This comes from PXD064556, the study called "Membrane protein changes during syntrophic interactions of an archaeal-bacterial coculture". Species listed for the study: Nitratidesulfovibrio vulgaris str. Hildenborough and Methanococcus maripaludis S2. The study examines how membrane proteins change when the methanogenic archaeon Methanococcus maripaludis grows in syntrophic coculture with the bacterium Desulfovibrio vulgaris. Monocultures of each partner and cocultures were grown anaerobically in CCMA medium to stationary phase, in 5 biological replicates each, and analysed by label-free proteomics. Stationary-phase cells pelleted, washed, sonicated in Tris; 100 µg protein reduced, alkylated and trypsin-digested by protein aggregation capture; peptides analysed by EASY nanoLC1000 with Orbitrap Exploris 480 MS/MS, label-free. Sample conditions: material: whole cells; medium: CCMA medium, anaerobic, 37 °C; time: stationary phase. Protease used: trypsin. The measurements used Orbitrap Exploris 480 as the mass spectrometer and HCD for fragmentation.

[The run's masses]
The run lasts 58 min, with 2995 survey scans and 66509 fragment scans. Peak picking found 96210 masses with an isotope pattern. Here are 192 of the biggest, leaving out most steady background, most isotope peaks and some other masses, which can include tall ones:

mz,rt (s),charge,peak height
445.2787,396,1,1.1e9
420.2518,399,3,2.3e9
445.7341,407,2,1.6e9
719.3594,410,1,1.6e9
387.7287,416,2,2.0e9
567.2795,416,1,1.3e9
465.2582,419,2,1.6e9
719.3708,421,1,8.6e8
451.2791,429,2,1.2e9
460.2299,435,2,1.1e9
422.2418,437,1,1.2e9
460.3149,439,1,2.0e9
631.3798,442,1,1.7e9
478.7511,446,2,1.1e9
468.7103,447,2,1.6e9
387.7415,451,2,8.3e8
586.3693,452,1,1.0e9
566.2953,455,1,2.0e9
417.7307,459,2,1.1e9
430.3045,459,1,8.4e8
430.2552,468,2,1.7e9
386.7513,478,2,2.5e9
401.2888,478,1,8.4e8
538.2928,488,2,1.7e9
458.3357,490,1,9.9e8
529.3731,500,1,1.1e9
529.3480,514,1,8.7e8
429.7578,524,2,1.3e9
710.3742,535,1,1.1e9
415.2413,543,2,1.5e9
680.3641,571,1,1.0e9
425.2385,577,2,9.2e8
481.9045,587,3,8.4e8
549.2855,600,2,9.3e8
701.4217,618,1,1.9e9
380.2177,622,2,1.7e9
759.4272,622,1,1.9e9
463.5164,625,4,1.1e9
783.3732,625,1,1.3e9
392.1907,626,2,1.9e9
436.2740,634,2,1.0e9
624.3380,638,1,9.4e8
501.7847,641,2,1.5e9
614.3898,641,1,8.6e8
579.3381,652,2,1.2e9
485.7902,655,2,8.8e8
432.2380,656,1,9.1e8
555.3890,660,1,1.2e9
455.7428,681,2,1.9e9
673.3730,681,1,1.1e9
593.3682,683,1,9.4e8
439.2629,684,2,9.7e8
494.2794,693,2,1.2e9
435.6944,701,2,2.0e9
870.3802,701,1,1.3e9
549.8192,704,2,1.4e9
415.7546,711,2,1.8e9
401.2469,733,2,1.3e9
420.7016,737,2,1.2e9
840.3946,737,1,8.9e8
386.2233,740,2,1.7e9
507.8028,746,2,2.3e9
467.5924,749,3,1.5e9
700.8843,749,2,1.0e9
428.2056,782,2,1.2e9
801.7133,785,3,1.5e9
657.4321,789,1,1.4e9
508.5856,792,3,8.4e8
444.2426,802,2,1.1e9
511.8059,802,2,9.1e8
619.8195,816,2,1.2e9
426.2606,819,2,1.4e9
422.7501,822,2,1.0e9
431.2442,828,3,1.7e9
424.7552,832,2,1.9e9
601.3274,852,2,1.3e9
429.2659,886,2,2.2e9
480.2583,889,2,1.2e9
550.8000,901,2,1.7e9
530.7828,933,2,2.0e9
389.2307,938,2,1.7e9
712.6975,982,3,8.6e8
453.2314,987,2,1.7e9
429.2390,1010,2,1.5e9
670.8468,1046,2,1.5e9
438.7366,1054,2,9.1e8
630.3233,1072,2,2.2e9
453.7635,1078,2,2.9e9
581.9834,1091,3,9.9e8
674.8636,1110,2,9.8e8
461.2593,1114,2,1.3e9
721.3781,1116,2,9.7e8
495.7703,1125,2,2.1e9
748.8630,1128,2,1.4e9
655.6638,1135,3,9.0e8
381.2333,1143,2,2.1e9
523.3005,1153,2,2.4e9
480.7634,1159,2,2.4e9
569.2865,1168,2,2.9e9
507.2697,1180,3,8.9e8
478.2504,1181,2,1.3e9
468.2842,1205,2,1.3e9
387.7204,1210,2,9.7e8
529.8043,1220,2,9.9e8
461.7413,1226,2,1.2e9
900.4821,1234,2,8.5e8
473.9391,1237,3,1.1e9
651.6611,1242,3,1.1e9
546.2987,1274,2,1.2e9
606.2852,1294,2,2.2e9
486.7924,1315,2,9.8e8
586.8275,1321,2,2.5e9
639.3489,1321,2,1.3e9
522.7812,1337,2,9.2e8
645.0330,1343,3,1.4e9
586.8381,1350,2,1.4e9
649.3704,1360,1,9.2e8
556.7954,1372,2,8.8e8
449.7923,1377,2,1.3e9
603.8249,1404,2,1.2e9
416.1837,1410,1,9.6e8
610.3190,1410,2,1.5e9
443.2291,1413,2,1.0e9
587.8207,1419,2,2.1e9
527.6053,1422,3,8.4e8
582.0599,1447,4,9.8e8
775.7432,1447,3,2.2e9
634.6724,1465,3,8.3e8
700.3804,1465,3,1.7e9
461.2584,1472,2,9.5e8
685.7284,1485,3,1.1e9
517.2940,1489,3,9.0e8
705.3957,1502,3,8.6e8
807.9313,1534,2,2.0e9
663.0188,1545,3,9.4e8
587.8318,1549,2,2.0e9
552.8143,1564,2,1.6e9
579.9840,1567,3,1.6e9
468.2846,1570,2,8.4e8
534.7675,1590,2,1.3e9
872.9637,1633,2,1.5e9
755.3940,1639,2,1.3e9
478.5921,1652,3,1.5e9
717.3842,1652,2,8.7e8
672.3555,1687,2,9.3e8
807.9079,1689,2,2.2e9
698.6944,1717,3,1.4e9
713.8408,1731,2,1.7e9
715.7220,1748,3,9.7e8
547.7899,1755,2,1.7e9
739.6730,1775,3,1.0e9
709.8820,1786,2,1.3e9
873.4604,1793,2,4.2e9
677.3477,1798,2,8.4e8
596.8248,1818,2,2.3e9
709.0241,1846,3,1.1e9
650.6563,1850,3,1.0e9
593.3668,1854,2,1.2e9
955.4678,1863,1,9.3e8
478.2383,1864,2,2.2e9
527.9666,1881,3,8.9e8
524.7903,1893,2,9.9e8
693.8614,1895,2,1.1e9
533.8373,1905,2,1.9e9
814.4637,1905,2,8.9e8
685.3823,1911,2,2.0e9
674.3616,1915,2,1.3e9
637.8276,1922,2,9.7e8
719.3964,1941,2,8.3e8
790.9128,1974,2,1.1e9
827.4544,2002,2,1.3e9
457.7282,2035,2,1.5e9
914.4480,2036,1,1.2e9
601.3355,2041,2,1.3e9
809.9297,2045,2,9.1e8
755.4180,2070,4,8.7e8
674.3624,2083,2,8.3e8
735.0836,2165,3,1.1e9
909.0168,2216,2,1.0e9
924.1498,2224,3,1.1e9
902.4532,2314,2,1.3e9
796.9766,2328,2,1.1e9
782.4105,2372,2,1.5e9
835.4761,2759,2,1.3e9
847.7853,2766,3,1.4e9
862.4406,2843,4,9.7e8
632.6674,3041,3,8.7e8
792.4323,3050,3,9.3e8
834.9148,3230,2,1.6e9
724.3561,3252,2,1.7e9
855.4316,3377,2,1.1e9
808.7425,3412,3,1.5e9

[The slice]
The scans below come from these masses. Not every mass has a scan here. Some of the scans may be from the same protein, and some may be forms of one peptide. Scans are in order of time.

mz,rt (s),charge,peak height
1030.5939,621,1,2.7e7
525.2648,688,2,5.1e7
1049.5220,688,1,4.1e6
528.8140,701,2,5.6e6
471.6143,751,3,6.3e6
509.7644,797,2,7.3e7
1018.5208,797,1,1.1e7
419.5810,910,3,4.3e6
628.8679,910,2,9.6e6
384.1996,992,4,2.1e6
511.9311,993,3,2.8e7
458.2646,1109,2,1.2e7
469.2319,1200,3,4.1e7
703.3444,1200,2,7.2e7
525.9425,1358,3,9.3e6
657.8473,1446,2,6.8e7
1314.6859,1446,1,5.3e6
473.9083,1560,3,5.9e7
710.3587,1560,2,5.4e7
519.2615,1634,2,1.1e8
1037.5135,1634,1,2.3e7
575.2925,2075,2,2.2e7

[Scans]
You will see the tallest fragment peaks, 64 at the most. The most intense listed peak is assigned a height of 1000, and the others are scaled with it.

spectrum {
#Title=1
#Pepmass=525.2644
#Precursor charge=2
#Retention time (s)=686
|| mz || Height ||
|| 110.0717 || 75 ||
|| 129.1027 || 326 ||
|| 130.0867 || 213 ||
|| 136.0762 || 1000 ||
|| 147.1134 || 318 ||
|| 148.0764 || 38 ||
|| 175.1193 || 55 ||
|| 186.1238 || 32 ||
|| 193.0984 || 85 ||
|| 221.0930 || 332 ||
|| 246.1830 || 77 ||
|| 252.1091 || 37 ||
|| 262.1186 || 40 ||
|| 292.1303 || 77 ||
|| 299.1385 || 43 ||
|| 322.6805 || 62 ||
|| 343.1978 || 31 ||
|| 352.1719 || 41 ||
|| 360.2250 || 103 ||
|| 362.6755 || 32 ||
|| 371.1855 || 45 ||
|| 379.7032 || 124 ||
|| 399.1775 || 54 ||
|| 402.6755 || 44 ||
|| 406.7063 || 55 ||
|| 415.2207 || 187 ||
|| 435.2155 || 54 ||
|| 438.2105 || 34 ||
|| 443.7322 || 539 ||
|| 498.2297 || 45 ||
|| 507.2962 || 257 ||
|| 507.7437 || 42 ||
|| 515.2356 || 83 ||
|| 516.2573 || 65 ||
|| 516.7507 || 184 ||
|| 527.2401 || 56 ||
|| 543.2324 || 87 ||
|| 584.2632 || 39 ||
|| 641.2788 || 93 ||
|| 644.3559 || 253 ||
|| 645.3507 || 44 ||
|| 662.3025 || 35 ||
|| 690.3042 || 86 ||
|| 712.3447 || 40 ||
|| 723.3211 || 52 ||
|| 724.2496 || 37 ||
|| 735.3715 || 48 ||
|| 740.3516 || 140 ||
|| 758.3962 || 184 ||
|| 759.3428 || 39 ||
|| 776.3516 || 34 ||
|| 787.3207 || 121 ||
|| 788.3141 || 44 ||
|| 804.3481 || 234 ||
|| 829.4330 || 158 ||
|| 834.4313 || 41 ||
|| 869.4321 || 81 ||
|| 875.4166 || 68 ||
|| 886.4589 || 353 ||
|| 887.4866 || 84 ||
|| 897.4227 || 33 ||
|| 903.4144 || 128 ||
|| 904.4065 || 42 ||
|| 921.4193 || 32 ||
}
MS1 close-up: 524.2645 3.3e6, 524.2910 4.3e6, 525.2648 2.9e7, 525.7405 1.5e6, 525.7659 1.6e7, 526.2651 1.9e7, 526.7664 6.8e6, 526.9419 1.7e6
Labelled peaks: imm. H 110.0717 | y1-18 129.1027 | y1-17 130.0867 | imm. Y 136.0762 | y1 147.1134 | a2 193.0984 | b2 221.0930 | y2 246.1830 | int. NH 252.1091 | int. FN 262.1186 | b3 292.1303 | y5^2+ 322.6805 | y3-17 343.1978 | y3 360.2250 | y6-17^2+ 371.1855 | y6^2+ 379.7032 | int. NHF 399.1775 | b7^2+ 402.6755 | y7-17^2+ 406.7063 | y7^2+ 415.2207 | y8-17^2+ 435.2155 | y8^2+ 443.7322 | y4 507.2962 | a5 515.2356 | prec-18^2+ 516.2573 | prec-17^2+ 516.7507 | b5 543.2324 | y5 644.3559 | a6 662.3025 | b6 690.3042 | y6 758.3962 | a7 776.3516 | b7-17 787.3207 | b7 804.3481 | y7 829.4330 | y8-17 869.4321 | a8 875.4166 | y8 886.4589 | b8 903.4144
Peptide: YGANHFNVK [99%]
Source protein: Formate acetyltransferase, putative (DVU_2272, Q729S7, Nitratidesulfovibrio vulgaris)

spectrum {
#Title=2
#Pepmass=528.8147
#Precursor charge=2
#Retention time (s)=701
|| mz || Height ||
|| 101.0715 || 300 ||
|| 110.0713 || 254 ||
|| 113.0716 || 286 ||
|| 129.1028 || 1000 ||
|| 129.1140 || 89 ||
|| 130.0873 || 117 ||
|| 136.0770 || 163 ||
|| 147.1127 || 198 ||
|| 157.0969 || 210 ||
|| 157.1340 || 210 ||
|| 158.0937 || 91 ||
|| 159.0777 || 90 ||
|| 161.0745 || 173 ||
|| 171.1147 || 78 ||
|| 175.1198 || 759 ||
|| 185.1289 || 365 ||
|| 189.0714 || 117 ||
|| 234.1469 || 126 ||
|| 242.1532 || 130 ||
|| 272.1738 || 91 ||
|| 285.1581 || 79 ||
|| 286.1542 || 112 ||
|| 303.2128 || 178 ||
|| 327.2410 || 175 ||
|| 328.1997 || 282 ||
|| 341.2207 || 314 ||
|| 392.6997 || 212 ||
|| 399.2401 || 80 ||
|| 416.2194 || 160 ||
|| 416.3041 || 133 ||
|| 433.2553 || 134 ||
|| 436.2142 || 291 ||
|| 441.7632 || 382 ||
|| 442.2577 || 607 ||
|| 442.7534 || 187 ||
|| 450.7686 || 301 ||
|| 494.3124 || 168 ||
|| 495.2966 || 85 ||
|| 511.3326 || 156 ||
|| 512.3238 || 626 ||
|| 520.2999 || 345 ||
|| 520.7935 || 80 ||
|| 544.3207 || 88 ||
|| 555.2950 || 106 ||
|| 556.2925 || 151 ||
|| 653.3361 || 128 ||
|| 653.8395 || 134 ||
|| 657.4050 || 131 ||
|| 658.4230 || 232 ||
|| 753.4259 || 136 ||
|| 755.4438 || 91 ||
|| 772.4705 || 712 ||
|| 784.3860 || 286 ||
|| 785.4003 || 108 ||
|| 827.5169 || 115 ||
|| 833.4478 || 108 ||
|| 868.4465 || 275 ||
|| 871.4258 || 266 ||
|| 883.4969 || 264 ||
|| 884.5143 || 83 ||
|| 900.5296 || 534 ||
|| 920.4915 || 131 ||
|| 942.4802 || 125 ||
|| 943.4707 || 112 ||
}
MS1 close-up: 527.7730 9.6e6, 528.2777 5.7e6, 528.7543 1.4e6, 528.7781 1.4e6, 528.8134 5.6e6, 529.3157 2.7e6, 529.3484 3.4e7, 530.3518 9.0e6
Labelled peaks: imm. Q 101.0715 | a2 129.1028 | imm. R 129.1140 | b2 157.0969 | y1-17 158.0937 | y1 175.1198 | b3 285.1581 | y2 303.2128 | y3 416.3041 | b8^2+ 441.7632 | y7-17^2+ 442.2577 | y7^2+ 450.7686 | prec-17^2+ 520.2999 | y5 658.4230 | y6-17 755.4438 | y6 772.4705 | y7-17 883.4969 | y7 900.5296
Peptide: GVQNEIIKR [99%]
Source protein: Formate acetyltransferase, putative (DVU_2272, Q729S7, Nitratidesulfovibrio vulgaris)

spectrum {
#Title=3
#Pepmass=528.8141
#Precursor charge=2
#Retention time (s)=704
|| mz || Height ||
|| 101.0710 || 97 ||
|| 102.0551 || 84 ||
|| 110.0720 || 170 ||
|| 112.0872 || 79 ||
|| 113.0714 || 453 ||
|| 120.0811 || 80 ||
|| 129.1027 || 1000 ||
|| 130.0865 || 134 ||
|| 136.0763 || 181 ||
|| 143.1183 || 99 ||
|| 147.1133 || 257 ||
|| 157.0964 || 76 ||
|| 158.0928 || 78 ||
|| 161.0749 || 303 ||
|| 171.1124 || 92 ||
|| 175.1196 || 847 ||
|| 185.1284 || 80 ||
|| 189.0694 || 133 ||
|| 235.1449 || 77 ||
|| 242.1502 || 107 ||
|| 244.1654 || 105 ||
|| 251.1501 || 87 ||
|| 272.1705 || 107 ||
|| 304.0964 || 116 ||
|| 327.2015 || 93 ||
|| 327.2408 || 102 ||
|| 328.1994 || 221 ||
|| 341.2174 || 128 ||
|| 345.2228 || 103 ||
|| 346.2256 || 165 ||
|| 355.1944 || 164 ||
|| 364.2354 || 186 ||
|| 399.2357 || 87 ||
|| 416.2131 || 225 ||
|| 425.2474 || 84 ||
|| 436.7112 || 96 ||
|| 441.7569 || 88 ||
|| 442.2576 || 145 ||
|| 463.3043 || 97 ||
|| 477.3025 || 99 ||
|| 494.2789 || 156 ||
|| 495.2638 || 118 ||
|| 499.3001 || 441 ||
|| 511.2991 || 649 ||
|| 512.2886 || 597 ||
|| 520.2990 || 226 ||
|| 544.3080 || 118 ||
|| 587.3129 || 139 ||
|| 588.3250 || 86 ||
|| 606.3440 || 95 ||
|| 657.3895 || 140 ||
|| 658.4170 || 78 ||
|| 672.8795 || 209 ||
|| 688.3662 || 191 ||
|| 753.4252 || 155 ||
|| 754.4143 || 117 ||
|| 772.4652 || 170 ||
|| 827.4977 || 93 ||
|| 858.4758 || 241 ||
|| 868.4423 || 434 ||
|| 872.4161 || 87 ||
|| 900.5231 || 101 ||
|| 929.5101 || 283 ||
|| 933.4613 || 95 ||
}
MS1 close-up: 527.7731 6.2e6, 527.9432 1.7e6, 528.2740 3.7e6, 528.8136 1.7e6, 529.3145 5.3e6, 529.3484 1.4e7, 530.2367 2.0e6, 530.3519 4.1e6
The same precursor as scan 2 and at about the same time. The peaks in common include that scan's b2, b8^2+, y1, y5, y6 and y7.
Labelled peaks: imm. Q 101.0710 | imm. E 102.0551 | imm. R-17 112.0872 | a2 129.1027 | b2 157.0964 | y1-17 158.0928 | y1 175.1196 | b8^2+ 441.7569 | y7-17^2+ 442.2576 | prec-17^2+ 520.2990 | y5 658.4170 | b7 754.4143 | y6 772.4652 | y7 900.5231
Peptide: GVQNEIIKR [98%]
Source protein: Formate acetyltransferase, putative (DVU_2272, Q729S7, Nitratidesulfovibrio vulgaris)

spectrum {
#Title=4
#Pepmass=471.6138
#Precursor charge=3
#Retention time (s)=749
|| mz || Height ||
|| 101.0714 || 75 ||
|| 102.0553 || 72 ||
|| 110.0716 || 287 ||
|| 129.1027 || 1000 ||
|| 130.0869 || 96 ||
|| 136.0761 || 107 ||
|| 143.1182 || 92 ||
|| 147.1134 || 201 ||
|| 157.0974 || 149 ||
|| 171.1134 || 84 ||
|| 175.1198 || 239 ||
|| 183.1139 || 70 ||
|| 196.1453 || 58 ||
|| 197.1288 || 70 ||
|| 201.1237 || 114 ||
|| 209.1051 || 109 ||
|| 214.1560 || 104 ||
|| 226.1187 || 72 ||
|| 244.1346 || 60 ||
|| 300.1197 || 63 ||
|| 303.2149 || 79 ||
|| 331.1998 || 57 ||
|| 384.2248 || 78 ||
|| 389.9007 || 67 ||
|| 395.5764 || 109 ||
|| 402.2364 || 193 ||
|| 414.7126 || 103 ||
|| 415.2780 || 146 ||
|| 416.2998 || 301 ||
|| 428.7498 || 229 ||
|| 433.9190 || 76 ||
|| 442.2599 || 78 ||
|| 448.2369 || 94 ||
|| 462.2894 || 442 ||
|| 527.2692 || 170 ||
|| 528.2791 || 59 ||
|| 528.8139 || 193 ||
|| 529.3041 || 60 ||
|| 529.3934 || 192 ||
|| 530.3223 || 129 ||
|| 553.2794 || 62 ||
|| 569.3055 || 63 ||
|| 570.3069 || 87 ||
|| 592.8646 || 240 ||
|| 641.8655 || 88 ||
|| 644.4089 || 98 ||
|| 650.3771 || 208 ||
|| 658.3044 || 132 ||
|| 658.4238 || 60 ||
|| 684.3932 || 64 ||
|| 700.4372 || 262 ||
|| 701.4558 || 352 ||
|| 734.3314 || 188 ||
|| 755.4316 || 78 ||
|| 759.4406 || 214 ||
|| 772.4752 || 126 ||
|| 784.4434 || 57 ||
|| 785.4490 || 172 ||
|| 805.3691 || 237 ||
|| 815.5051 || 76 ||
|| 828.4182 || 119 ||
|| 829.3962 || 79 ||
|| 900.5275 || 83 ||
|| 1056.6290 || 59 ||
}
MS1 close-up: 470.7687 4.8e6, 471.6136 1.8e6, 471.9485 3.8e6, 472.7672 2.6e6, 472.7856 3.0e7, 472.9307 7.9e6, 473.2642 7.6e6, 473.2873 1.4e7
Compared with scan 2, this peptide measures about 356.20 Da heavier. Recurring here: scan 2's y1, y2, y3, y5, y6 and y7.
Labelled peaks: imm. Q 101.0714 | imm. E 102.0553 | y1 175.1198 | a2 201.1237 | y2 303.2149 | y10^3+ 395.5764 | y3 416.2998 | y11^3+ 433.9190 | y7-17^2+ 442.2599 | y9^2+ 528.8139 | y10^2+ 592.8646 | y11-17^2+ 641.8655 | y11^2+ 650.3771 | y5 658.4238 | y6-17 755.4316 | y6 772.4752 | y7 900.5275 | y9 1056.6290
Peptide: LDKGVQNEIIKR [99%]
Source protein: Formate acetyltransferase, putative (DVU_2272, Q729S7, Nitratidesulfovibrio vulgaris)

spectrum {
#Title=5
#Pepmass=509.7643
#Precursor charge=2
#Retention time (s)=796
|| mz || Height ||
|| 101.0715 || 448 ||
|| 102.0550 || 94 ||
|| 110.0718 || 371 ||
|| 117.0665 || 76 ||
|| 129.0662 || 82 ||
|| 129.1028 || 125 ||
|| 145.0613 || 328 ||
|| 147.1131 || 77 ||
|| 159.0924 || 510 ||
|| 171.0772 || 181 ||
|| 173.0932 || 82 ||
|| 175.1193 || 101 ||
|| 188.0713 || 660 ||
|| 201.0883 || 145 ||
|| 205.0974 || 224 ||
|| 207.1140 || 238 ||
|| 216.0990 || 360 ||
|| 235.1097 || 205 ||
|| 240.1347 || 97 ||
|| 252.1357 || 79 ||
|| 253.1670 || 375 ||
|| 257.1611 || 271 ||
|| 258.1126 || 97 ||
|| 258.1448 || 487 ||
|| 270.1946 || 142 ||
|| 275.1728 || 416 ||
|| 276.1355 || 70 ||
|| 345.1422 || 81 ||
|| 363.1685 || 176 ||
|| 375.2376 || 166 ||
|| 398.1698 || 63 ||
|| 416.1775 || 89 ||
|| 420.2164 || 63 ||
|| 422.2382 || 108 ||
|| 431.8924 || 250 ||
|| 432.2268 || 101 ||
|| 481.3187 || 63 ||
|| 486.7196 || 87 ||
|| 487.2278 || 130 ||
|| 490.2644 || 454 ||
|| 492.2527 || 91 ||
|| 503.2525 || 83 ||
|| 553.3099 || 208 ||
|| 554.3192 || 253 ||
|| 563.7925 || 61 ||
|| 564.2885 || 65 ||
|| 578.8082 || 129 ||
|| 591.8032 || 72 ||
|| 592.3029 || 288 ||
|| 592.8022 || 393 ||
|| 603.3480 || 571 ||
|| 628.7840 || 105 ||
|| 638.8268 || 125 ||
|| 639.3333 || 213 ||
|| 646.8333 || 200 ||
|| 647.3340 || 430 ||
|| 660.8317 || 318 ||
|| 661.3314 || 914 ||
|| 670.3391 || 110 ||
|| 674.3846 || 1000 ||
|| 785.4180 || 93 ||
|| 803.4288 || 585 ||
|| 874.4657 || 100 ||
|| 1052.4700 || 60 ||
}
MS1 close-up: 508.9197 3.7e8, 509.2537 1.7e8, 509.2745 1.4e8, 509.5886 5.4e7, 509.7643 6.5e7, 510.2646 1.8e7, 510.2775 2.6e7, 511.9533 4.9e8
Labelled peaks: imm. E 102.0550 | a2 117.0665 | b2 145.0613 | y1 175.1193 | b3 216.0990 | y2-17 257.1611 | b4 345.1422 | y3 375.2376 | b5-18 398.1698 | b5 416.1775 | y4 490.2644 | y5 603.3480 | y6 674.3846 | y7-18 785.4180 | y7 803.4288 | y8 874.4657
Peptide: SGAEAIDTVR [99%]
Source protein: Formate acetyltransferase, putative (DVU_2272, Q729S7, Nitratidesulfovibrio vulgaris)

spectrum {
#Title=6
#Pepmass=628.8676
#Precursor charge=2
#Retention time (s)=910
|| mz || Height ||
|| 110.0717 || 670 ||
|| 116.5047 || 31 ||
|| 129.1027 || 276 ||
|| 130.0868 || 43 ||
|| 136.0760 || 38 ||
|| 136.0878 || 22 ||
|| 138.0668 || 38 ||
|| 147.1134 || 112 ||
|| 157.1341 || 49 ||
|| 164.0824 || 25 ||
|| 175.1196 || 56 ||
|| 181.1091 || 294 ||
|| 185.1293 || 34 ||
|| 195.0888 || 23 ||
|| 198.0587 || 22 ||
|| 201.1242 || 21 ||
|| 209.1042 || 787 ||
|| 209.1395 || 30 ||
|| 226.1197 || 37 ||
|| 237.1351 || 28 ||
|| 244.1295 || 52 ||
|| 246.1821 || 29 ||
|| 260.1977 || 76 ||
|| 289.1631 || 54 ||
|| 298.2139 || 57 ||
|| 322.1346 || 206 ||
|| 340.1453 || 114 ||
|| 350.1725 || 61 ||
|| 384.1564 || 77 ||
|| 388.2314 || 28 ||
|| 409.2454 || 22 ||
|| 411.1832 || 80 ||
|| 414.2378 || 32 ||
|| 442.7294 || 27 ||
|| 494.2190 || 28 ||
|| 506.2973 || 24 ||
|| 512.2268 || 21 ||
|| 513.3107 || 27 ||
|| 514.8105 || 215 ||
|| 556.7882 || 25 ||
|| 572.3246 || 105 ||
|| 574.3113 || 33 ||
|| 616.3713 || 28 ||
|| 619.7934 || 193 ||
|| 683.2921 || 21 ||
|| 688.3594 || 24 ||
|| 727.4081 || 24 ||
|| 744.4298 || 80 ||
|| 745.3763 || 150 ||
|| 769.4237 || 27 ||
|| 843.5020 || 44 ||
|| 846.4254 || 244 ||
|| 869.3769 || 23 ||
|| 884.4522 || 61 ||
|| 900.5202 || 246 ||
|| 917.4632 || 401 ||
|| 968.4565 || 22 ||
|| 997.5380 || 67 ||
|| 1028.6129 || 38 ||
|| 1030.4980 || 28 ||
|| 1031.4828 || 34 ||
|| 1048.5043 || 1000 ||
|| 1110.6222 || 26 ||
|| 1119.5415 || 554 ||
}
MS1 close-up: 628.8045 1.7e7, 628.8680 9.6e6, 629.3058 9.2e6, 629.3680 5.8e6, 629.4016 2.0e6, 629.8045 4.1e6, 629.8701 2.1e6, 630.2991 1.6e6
Against scan 4, this peptide measures about 156.10 Da lighter. Moved by the same mass: scan 4's y2 to 147.1134 (y1 here), y3 to 260.1977 (y2 here), y6 to 616.3713 (y5 here), y7 to 744.4298 (y6 here), y9 to 900.5202 (y8 here).
Labelled peaks: y1-18 129.1027 | y1-17 130.0868 | y1 147.1134 | a2 201.1242 | y2 260.1977 | b4 414.2378 | b8^2+ 442.7294 | y9-17^2+ 506.2973 | b5 513.3107 | y9^2+ 514.8105 | y10^2+ 572.3246 | y5 616.3713 | y6-17 727.4081 | y6 744.4298 | y7 843.5020 | b8 884.4522 | y8 900.5202 | b9 997.5380 | y9 1028.6129 | b10 1110.6222
Peptide: LDKGVQNEIIK [99%]
Source protein: Formate acetyltransferase, putative (DVU_2272, Q729S7, Nitratidesulfovibrio vulgaris)
Probably co-isolated: HAMATGNWVGGR, 2+, precursor 628.80. Ions: y1 175.1196 | b2 209.1042 | y3 289.1631 | b3 340.1453 | y4 388.2314 | b4 411.1832 | y5 574.3113 | b7 683.2921 | y6 688.3594 | y7 745.3763 | y8 846.4254 | b8 869.3769 | y9 917.4632 | y10 1048.5043 | y11 1119.5415

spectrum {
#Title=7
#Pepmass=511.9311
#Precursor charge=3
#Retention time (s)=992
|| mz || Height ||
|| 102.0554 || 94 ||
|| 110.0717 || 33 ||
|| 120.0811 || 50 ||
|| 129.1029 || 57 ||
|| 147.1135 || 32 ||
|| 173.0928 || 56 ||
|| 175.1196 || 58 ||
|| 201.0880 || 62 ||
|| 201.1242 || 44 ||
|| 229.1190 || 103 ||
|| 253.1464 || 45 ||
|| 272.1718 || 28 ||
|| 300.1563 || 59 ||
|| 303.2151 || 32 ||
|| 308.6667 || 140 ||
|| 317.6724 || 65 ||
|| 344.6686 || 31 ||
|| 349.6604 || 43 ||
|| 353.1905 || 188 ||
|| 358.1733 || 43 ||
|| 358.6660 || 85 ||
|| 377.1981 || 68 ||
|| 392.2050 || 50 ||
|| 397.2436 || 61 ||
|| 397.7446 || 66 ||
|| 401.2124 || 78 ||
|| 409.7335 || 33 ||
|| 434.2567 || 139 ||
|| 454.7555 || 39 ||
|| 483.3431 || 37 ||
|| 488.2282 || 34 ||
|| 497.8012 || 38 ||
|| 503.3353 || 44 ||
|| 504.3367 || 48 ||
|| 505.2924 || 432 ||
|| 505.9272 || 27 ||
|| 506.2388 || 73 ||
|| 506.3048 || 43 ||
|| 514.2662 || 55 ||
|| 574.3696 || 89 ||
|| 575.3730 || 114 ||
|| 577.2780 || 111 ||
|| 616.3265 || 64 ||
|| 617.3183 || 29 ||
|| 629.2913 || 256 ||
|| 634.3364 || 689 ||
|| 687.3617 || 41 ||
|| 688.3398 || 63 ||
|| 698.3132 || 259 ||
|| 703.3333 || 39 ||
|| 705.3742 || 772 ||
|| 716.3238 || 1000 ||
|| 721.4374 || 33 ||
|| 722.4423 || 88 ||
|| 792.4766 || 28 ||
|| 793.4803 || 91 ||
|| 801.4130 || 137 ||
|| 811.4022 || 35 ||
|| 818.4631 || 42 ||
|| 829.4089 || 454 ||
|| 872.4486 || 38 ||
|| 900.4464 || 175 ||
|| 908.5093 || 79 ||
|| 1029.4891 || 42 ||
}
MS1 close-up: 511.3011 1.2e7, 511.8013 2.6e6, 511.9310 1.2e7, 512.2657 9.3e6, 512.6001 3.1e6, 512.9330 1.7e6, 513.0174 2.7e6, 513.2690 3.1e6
Labelled peaks: imm. E 102.0554 | y1-18 129.1029 | y1 147.1135 | int. AE-28 173.0928 | int. AE 201.0880 | int. SL 201.1242 | y2 303.2151 | y5-18^2+ 308.6667 | y5^2+ 317.6724 | b6-18^2+ 349.6604 | y6^2+ 353.1905 | b6^2+ 358.6660 | y7^2+ 409.7335 | y3 434.2567 | int. EAMR 488.2282 | y4 505.2924 | prec-18^3+ 505.9272 | b9-18^2+ 506.2388 | b4 514.2662 | y5-18 616.3265 | b5 629.2913 | y5 634.3364 | y6-18 687.3617 | b6-18 698.3132 | y6 705.3742 | b6 716.3238 | a7 801.4130 | b7-18 811.4022 | y7 818.4631 | b7 829.4089 | a8 872.4486 | b8 900.4464 | b9 1029.4891
Peptide: LREDDSLAEAMRK [99%]
Source protein: CBS domain protein (DVU_2516, Q728T6, Nitratidesulfovibrio vulgaris)
Probably co-isolated: LDAFATVKR, 2+, precursor 510.80. Ions: y1 175.1196 | b2 229.1190 | b3 300.1563 | y4 503.3353 | y5 574.3696 | y6 721.4374 | y7 792.4766

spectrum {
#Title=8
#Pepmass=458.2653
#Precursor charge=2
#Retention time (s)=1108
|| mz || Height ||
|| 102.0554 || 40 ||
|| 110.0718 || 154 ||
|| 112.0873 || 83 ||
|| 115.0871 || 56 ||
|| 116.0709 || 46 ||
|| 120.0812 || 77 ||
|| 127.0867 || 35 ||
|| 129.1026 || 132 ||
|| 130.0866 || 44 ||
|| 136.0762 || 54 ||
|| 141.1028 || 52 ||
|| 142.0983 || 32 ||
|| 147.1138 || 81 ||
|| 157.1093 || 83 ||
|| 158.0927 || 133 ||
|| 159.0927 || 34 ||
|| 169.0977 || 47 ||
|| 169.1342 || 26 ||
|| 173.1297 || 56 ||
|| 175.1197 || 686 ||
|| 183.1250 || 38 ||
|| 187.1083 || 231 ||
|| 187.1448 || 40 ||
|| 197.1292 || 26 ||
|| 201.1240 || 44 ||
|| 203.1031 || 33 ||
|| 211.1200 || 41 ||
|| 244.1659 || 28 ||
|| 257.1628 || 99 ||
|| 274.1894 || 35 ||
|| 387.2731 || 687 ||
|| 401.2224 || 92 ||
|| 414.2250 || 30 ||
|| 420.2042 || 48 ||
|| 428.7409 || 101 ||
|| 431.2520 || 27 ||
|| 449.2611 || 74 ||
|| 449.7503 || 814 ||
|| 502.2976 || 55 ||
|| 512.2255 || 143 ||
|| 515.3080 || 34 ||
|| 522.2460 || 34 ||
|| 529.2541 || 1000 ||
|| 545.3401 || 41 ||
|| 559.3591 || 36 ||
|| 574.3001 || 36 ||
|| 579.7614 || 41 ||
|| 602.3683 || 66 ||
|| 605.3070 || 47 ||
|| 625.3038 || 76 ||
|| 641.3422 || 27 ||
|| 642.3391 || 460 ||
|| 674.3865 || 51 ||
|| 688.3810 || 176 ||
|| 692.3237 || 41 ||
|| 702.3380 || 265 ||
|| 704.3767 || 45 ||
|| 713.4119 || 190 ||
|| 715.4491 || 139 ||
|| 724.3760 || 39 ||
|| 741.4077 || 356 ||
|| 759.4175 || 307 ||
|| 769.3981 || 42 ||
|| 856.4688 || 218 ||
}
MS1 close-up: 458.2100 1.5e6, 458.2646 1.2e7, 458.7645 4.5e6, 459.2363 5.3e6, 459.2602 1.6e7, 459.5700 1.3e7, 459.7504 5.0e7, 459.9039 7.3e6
Labelled peaks: imm. R-17 112.0873 | y1-18 157.1093 | y1-17 158.0927 | imm. W 159.0927 | y1 175.1197 | b2-17 211.1200 | y2-17 257.1628 | y2 274.1894 | y3 387.2731 | b3 414.2250 | prec-18^2+ 449.2611 | prec-17^2+ 449.7503 | y4 502.2976 | b4-17 512.2255 | b4 529.2541 | b5 642.3391 | y5 688.3810 | a6 713.4119 | b6-17 724.3760 | b6 741.4077 | y6 759.4175
Peptide: RAWDIVR [99%]
Source protein: CBS domain protein (DVU_2516, Q728T6, Nitratidesulfovibrio vulgaris)

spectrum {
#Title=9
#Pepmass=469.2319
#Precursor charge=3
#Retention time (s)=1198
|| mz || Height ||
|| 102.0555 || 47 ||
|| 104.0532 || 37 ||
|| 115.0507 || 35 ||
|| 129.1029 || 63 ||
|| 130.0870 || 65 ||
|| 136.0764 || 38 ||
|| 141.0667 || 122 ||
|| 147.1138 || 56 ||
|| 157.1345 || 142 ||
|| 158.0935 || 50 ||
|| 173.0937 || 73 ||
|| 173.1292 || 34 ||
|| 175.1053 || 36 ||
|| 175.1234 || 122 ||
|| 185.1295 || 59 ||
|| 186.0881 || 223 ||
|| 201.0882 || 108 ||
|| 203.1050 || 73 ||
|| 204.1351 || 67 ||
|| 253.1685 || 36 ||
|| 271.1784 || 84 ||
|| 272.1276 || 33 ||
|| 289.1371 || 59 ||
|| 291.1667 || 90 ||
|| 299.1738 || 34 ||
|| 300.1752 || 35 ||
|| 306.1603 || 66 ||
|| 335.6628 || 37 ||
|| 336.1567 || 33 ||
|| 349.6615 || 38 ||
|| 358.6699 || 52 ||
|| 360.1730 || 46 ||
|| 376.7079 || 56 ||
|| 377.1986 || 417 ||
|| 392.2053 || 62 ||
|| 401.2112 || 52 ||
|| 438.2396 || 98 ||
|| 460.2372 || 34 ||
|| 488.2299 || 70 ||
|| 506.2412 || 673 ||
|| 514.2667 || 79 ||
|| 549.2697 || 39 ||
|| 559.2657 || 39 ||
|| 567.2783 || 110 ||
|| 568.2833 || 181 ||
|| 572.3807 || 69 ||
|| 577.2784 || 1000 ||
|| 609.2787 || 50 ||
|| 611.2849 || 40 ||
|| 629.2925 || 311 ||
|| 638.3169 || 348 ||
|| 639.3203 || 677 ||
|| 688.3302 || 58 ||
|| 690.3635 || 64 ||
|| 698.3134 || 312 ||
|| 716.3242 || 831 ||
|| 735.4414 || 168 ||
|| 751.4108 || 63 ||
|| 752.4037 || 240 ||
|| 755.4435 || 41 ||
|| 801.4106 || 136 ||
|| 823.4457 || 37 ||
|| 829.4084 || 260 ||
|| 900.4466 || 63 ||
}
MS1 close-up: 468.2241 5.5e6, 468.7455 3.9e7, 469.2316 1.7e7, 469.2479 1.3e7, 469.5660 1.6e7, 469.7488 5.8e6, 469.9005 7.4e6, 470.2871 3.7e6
Relative to scan 7, the neutral mass is about 128.10 Da lighter. Shared peaks include that scan's b4, b5, b6, b6^2+, b7 and b8. Shifted by that mass: that scan's y3 to 306.1603 (y2 here), y4 to 377.1986 (y3 here), y5 to 506.2412 (y4 here), y6 to 577.2784 (y5 here), y7 to 690.3635 (y6 here).
Labelled peaks: imm. E 102.0555 | imm. M 104.0532 | int. LA-28 157.1345 | y1-17 158.0935 | int. AE-28 173.0937 | int. LA 185.1295 | int. AE 201.0882 | b2-17 253.1685 | int. AEA 272.1276 | y2 306.1603 | b6-18^2+ 349.6615 | b6^2+ 358.6699 | y3-17 360.1730 | y3 377.1986 | y4-18 488.2299 | y4 506.2412 | b4 514.2667 | y5-18 559.2657 | y5 577.2784 | b5-18 611.2849 | b5 629.2925 | a6 688.3302 | y6 690.3635 | b6-18 698.3134 | b6 716.3242 | a7 801.4106 | b7 829.4084 | b8 900.4466
Peptide: LREDDSLAEAMR [99%]
Source protein: CBS domain protein (DVU_2516, Q728T6, Nitratidesulfovibrio vulgaris)

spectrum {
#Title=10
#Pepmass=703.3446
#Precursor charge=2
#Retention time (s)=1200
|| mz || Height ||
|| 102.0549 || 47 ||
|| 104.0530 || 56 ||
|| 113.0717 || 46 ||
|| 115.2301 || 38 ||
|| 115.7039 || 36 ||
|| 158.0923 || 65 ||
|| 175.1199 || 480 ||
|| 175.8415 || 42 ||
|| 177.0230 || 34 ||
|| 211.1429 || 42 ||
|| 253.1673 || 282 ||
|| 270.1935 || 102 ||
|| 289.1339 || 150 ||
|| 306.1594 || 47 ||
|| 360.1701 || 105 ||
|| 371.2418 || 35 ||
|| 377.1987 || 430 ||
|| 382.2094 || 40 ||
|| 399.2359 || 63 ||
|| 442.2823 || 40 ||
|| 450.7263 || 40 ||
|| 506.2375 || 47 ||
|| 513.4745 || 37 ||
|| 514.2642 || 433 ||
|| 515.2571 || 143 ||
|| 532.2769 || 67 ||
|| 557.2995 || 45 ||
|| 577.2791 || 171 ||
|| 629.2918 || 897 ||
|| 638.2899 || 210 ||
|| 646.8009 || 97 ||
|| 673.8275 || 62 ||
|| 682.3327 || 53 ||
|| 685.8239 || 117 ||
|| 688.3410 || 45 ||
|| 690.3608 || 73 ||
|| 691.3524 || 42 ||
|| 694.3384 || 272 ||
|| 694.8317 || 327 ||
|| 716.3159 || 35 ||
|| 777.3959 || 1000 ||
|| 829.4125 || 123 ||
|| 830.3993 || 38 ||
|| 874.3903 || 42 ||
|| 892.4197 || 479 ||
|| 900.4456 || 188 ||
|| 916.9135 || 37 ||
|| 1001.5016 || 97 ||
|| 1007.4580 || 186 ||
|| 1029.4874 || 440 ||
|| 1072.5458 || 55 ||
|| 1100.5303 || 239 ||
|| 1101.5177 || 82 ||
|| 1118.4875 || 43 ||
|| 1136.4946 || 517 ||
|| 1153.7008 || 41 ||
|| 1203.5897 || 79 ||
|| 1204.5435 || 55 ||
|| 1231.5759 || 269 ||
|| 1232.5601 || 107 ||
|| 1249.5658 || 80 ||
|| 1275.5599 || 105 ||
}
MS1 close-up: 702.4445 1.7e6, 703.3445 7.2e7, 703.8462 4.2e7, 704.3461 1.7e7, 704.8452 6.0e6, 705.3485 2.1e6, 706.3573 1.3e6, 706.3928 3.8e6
The same neutral mass as scan 9, in a different charge state and at about the same time. The peaks in common include scan 9's b6, b7, b8, y2, y3, y4, y5 and y6.
Labelled peaks: imm. E 102.0549 | imm. M 104.0530 | y1-17 158.0923 | y1 175.1199 | b2-17 253.1673 | b2 270.1935 | y2-17 289.1339 | y2 306.1594 | y3-17 360.1701 | a3 371.2418 | y3 377.1987 | b3-17 382.2094 | b3 399.2359 | b8^2+ 450.7263 | y4 506.2375 | b4 514.2642 | y5 577.2791 | b5 629.2918 | y11-17^2+ 638.2899 | y11^2+ 646.8009 | y6 690.3608 | prec-18^2+ 694.3384 | prec-17^2+ 694.8317 | b6 716.3159 | y7 777.3959 | b7 829.4125 | y8 892.4197 | b8 900.4456 | y9 1007.4580 | b9 1029.4874 | b10 1100.5303 | y10-18 1118.4875 | y10 1136.4946 | b11 1231.5759 | y11-17 1275.5599
Peptide: LREDDSLAEAMR [99%]
Source protein: CBS domain protein (DVU_2516, Q728T6, Nitratidesulfovibrio vulgaris)

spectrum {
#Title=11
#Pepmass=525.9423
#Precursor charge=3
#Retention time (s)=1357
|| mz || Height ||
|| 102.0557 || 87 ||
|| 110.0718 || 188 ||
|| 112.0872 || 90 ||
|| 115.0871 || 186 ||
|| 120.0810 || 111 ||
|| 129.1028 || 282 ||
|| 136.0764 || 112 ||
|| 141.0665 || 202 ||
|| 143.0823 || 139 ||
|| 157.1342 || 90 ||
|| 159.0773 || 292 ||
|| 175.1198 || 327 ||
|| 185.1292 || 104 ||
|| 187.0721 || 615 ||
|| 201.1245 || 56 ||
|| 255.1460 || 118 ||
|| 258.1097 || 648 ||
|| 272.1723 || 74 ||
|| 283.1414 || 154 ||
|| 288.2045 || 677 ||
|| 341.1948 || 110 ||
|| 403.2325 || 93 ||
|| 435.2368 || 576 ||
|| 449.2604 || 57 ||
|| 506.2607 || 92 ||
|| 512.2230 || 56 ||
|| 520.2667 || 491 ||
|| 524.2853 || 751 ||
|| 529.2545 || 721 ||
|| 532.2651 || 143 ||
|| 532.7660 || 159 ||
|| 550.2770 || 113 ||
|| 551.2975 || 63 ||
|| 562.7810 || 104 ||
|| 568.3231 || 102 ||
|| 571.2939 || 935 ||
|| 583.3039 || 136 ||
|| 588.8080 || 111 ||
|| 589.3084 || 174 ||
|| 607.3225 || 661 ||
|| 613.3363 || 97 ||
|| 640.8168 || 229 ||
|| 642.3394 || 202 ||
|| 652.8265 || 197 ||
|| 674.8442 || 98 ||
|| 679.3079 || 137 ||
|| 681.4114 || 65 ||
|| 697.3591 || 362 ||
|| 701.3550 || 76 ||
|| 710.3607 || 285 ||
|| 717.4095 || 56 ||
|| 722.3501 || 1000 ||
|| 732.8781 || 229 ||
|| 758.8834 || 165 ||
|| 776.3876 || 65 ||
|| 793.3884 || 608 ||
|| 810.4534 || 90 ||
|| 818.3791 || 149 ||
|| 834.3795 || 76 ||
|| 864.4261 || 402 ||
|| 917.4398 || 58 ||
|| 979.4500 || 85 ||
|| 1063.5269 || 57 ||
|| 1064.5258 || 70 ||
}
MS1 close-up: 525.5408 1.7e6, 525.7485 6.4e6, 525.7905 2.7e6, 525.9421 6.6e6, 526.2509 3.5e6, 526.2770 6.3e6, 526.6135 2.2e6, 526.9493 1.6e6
Compared with scan 8, this peptide measures about 660.29 Da heavier. Shared peaks include that scan's b4, b5 and y1.
Labelled peaks: imm. E 102.0557 | imm. R-17 112.0872 | imm. Y 136.0764 | y1 175.1198 | y2-17 255.1460 | y2 272.1723 | y3 435.2368 | b7^2+ 449.2604 | b4-17 512.2230 | prec-17^3+ 520.2667 | y8^2+ 524.2853 | b4 529.2545 | b9-17^2+ 562.7810 | b9^2+ 571.2939 | b5 642.3394 | b10^2+ 652.8265 | y10^2+ 674.8442 | y5 679.3079 | b11^2+ 701.3550 | y11^2+ 710.3607 | y6-17 818.3791
Peptide: RAWDIVREDYPR [99%]
Source protein: CBS domain protein (DVU_2516, Q728T6, Nitratidesulfovibrio vulgaris)
Probably co-isolated: ADAADGFDIR, 2+, precursor 525.75. Ions: b2 187.0721 | b3 258.1097 | y2 288.2045 | y3 403.2325 | y5 607.3225 | y6 722.3501 | y7 793.3884 | y8 864.4261 | y9 979.4500

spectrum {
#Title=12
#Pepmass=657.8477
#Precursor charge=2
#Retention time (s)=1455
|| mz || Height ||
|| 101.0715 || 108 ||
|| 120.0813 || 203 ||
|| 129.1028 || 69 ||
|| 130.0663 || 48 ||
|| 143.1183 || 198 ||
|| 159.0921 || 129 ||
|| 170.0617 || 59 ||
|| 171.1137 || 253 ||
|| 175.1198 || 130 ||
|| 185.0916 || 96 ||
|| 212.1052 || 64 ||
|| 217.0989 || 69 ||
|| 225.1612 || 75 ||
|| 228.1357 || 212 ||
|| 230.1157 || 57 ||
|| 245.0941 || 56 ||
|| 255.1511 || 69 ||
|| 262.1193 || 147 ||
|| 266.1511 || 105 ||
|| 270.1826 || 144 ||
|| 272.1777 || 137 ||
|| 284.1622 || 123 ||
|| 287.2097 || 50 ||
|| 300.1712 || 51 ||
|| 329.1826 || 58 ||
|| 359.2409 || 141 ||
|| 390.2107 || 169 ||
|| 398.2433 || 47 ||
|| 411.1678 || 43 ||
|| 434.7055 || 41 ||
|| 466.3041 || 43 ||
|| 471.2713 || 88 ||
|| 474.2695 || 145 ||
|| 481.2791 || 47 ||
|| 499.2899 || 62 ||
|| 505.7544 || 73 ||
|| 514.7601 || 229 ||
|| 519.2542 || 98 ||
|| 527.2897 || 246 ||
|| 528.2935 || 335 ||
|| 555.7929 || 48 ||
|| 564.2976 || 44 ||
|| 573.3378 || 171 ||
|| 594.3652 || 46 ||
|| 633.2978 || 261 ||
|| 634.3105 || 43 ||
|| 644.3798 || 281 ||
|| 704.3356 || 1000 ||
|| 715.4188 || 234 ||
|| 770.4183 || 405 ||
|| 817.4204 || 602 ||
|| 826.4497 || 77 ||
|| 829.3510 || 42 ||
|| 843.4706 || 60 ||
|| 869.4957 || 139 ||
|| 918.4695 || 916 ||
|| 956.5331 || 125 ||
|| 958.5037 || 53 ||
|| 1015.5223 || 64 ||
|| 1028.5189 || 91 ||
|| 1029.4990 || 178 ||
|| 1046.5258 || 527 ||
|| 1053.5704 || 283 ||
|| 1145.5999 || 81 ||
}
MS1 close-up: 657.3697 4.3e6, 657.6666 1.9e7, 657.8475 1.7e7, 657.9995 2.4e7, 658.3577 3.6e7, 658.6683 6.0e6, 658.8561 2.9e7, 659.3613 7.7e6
Labelled peaks: imm. F 120.0813 | y1 175.1198 | b2-17 245.0941 | b2 262.1193 | int. PSV-18 266.1511 | int. PSV 284.1622 | y5 471.2713 | y11^2+ 527.2897 | y6 528.2935 | y8 770.4183 | y9 869.4957 | y10 956.5331 | y11 1053.5704
Peptide: FNPSVIEGPAGAR [99%]
Source protein: Formate acetyltransferase, putative (DVU_2272, Q729S7, Nitratidesulfovibrio vulgaris)
Probably co-isolated: WLGKGNNDAGDQAAVDALR, 3+, precursor 657.67. Ions: b2 300.1712 | y3 359.2409 | y4 474.2695 | y5 573.3378 | y6 644.3798 | y8 843.4706 | y9 958.5037 | y10 1015.5223

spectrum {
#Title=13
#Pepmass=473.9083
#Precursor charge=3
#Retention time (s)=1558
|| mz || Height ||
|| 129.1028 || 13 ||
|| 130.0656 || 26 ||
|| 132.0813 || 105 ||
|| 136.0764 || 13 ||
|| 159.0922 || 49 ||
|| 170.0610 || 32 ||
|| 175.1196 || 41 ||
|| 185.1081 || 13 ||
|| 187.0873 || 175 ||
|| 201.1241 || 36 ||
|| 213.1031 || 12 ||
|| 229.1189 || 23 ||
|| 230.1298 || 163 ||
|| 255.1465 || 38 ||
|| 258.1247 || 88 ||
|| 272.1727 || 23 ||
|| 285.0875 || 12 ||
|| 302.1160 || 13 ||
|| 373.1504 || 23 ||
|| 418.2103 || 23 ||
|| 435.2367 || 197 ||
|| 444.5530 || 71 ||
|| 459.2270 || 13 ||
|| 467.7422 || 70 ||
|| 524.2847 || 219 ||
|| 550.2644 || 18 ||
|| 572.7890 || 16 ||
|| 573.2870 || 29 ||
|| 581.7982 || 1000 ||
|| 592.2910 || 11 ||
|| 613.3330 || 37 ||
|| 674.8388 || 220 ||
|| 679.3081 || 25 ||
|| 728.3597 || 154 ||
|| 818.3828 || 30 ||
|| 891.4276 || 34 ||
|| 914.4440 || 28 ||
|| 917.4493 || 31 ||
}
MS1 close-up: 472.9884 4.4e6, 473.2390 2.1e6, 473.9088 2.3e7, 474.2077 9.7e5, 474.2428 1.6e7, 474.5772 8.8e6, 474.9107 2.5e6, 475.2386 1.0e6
Relative to scan 11, this peptide measures about 156.10 Da lighter. Recurring here: that scan's y1, y2, y3, y5, y8^2+ and y10^2+. Moved by the same mass: that scan's b4 to 373.1504 (b3 here).
Labelled peaks: imm. Y 136.0764 | imm. W 159.0922 | y1 175.1196 | int. DI-28 201.1241 | int. DI 229.1189 | a2 230.1298 | y2-17 255.1465 | b2 258.1247 | y2 272.1727 | int. WD 302.1160 | b3 373.1504 | y6^2+ 418.2103 | y3 435.2367 | y7-17^2+ 459.2270 | y7^2+ 467.7422 | y8^2+ 524.2847 | y4 550.2644 | y9-18^2+ 572.7890 | y9-17^2+ 573.2870 | y9^2+ 581.7982 | y10^2+ 674.8388 | y5 679.3081 | y6-17 818.3828 | y7-17 917.4493
Peptide: AWDIVREDYPR [99%]
Source protein: CBS domain protein (DVU_2516, Q728T6, Nitratidesulfovibrio vulgaris)

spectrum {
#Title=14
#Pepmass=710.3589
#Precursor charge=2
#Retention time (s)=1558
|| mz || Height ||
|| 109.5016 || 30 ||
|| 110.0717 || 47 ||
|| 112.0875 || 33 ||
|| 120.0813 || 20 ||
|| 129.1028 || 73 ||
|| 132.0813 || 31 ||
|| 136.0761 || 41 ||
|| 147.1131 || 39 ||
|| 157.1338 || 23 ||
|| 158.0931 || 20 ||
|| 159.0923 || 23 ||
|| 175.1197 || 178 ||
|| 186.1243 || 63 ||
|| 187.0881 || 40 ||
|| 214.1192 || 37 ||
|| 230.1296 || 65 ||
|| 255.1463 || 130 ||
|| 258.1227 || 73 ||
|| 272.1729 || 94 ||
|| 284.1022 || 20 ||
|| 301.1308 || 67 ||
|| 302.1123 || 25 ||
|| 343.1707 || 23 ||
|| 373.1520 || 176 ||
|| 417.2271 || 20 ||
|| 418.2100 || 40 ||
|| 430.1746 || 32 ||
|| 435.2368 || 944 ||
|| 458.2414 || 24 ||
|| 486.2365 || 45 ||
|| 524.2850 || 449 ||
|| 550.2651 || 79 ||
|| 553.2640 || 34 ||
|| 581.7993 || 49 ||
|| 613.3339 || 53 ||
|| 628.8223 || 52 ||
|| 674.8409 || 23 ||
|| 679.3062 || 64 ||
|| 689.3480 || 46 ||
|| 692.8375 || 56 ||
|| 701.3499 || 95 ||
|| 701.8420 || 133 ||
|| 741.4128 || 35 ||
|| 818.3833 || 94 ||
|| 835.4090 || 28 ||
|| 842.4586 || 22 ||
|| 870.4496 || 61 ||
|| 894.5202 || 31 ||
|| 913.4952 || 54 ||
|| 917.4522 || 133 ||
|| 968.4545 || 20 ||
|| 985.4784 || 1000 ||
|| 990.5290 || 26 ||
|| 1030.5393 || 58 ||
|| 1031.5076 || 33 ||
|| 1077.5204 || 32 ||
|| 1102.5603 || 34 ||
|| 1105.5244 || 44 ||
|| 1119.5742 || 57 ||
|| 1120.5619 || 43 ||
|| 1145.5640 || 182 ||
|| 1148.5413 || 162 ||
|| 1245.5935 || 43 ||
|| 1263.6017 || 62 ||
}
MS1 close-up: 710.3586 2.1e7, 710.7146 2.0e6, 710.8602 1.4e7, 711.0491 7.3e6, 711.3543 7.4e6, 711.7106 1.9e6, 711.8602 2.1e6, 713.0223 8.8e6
Same neutral mass as scan 13, in a different charge state and at about the same time. The peaks in common include scan 13's y2, y3, y4, y5, y6^2+, y8^2+, y9^2+ and y10^2+.
Labelled peaks: imm. R-17 112.0875 | imm. Y 136.0761 | y1-17 158.0931 | imm. W 159.0923 | y1 175.1197 | a2 230.1296 | y2-17 255.1463 | b2 258.1227 | y2 272.1729 | int. WD 302.1123 | b3 373.1520 | y3-18 417.2271 | y6^2+ 418.2100 | y3 435.2368 | a4 458.2414 | b4 486.2365 | y8^2+ 524.2850 | y4 550.2651 | y9^2+ 581.7993 | y10^2+ 674.8409 | y5 679.3062 | prec-18^2+ 701.3499 | prec-17^2+ 701.8420 | b6 741.4128 | y6-17 818.3833 | y6 835.4090 | a7 842.4586 | b7 870.4496 | y7-17 917.4522 | b8-17 968.4545 | b8 985.4784 | y8-17 1030.5393 | y9-17 1145.5640 | b9 1148.5413 | b10 1245.5935
Peptide: AWDIVREDYPR [99%]
Source protein: CBS domain protein (DVU_2516, Q728T6, Nitratidesulfovibrio vulgaris)

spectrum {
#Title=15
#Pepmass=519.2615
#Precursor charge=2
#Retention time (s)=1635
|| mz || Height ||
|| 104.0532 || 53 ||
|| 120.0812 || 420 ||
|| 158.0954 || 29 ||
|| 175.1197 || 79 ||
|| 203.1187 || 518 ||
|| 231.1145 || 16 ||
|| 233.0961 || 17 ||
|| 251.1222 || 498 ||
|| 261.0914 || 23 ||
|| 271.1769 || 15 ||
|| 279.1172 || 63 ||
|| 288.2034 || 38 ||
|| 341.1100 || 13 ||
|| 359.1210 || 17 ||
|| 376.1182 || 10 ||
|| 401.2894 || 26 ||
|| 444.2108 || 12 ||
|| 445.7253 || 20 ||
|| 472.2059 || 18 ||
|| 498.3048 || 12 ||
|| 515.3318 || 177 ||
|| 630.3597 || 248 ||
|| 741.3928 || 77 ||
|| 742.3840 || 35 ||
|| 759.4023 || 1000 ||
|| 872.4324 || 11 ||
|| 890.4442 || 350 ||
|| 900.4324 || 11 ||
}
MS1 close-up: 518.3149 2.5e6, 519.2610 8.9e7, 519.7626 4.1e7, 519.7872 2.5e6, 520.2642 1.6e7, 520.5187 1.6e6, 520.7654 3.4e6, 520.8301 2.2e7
Labelled peaks: imm. M 104.0532 | imm. F 120.0812 | y1-17 158.0954 | y1 175.1197 | int. ME-28 233.0961 | a2 251.1222 | int. ME 261.0914 | y2-17 271.1769 | b2 279.1172 | y2 288.2034 | int. EDN-18 341.1100 | int. EDN 359.1210 | int. MED 376.1182 | y3 401.2894 | y7^2+ 445.7253 | int. EDNL 472.2059 | y4-17 498.3048 | y4 515.3318 | y5 630.3597 | y6-18 741.3928 | y6 759.4023 | y7-18 872.4324 | y7 890.4442
Peptide: FMEDNLLR [99%]
Source protein: CBS domain protein (DVU_2516, Q728T6, Nitratidesulfovibrio vulgaris)

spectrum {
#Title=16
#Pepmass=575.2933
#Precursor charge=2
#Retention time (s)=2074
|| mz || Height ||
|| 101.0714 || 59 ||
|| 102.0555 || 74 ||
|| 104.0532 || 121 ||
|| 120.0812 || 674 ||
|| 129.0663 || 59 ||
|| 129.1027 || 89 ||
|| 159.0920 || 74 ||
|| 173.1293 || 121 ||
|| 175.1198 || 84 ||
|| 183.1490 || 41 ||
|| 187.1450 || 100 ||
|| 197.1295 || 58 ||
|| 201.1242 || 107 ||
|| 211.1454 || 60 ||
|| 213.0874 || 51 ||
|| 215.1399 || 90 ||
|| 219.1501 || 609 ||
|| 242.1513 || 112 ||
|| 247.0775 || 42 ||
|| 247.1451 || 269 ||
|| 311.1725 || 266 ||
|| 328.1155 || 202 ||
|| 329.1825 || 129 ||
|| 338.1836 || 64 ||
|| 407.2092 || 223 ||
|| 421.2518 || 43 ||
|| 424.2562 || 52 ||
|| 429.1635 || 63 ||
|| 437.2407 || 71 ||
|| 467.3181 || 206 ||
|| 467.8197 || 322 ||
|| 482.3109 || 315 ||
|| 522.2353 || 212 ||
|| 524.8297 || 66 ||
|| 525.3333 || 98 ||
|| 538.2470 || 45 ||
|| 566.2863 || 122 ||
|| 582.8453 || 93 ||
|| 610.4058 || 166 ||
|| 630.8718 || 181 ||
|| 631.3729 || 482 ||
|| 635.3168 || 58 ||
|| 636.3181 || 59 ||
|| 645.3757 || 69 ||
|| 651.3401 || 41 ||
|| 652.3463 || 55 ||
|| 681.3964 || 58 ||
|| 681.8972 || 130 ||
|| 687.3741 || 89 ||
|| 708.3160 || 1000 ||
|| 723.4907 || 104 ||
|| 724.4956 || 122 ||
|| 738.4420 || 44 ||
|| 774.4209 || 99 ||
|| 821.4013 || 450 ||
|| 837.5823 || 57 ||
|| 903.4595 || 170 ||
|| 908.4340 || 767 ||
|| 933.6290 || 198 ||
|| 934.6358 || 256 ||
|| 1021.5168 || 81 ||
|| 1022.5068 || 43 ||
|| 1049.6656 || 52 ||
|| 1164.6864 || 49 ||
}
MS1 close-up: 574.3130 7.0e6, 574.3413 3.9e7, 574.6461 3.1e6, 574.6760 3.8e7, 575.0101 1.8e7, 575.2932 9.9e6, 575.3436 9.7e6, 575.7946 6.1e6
Labelled peaks: a2 101.0714 | imm. M 104.0532 | b2 129.0663 | imm. W 159.0920 | y1 175.1198 | b3 242.1513 | b4-18 311.1725 | b4 329.1825 | y3 407.2092 | b5-18 424.2562 | y4 522.2353 | prec-18^2+ 566.2863 | y5 708.3160 | y6 821.4013 | y7 908.4340 | y8 1021.5168
Peptide: GALSIWDTMR [99%]
Source protein: CBS domain protein (DVU_2516, Q728T6, Nitratidesulfovibrio vulgaris)
Probably co-isolated: FVLTPDDPLLKPIRP, 3+, precursor 574.34. Ions: b2 247.1451 | y4 482.3109 | y5 610.4058 | y6 723.4907 | y8 933.6290

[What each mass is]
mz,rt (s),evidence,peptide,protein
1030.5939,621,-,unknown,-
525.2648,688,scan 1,YGANHFNVK,"Formate acetyltransferase, putative (Q729S7)"
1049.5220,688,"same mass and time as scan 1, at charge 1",YGANHFNVK,"Formate acetyltransferase, putative (Q729S7)"
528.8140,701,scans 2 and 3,GVQNEIIKR,"Formate acetyltransferase, putative (Q729S7)"
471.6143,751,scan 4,LDKGVQNEIIKR,"Formate acetyltransferase, putative (Q729S7)"
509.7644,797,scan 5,SGAEAIDTVR,"Formate acetyltransferase, putative (Q729S7)"
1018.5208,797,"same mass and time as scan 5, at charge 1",SGAEAIDTVR,"Formate acetyltransferase, putative (Q729S7)"
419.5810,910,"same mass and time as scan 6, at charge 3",LDKGVQNEIIK,"Formate acetyltransferase, putative (Q729S7)"
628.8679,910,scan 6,LDKGVQNEIIK,"Formate acetyltransferase, putative (Q729S7)"
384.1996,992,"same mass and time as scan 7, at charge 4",LREDDSLAEAMRK,CBS domain protein (Q728T6)
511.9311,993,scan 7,LREDDSLAEAMRK,CBS domain protein (Q728T6)
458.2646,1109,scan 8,RAWDIVR,CBS domain protein (Q728T6)
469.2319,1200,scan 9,LREDDSLAEAMR,CBS domain protein (Q728T6)
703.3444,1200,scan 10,LREDDSLAEAMR,CBS domain protein (Q728T6)
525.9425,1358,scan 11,RAWDIVREDYPR,CBS domain protein (Q728T6)
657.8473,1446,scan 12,FNPSVIEGPAGAR,"Formate acetyltransferase, putative (Q729S7)"
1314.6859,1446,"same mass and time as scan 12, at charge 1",FNPSVIEGPAGAR,"Formate acetyltransferase, putative (Q729S7)"
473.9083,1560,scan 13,AWDIVREDYPR,CBS domain protein (Q728T6)
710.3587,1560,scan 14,AWDIVREDYPR,CBS domain protein (Q728T6)
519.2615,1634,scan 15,FMEDNLLR,CBS domain protein (Q728T6)
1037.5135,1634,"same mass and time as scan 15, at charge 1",FMEDNLLR,CBS domain protein (Q728T6)
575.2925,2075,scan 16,GALSIWDTMR,CBS domain protein (Q728T6)

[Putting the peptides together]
- Scans 1, 2, 3, 4, 5, 6 and 12: 6 peptides of Formate acetyltransferase, putative (DVU_2272, Q729S7, Nitratidesulfovibrio vulgaris). These scans cover residues 716-747 and 801-812 of its 817 residues.
- Scans 7, 8, 9, 10, 11, 13, 14, 15 and 16: 7 peptides of CBS domain protein (DVU_2516, Q728T6, Nitratidesulfovibrio vulgaris). These scans cover residues 6-30 and 55-72 of its 161 residues.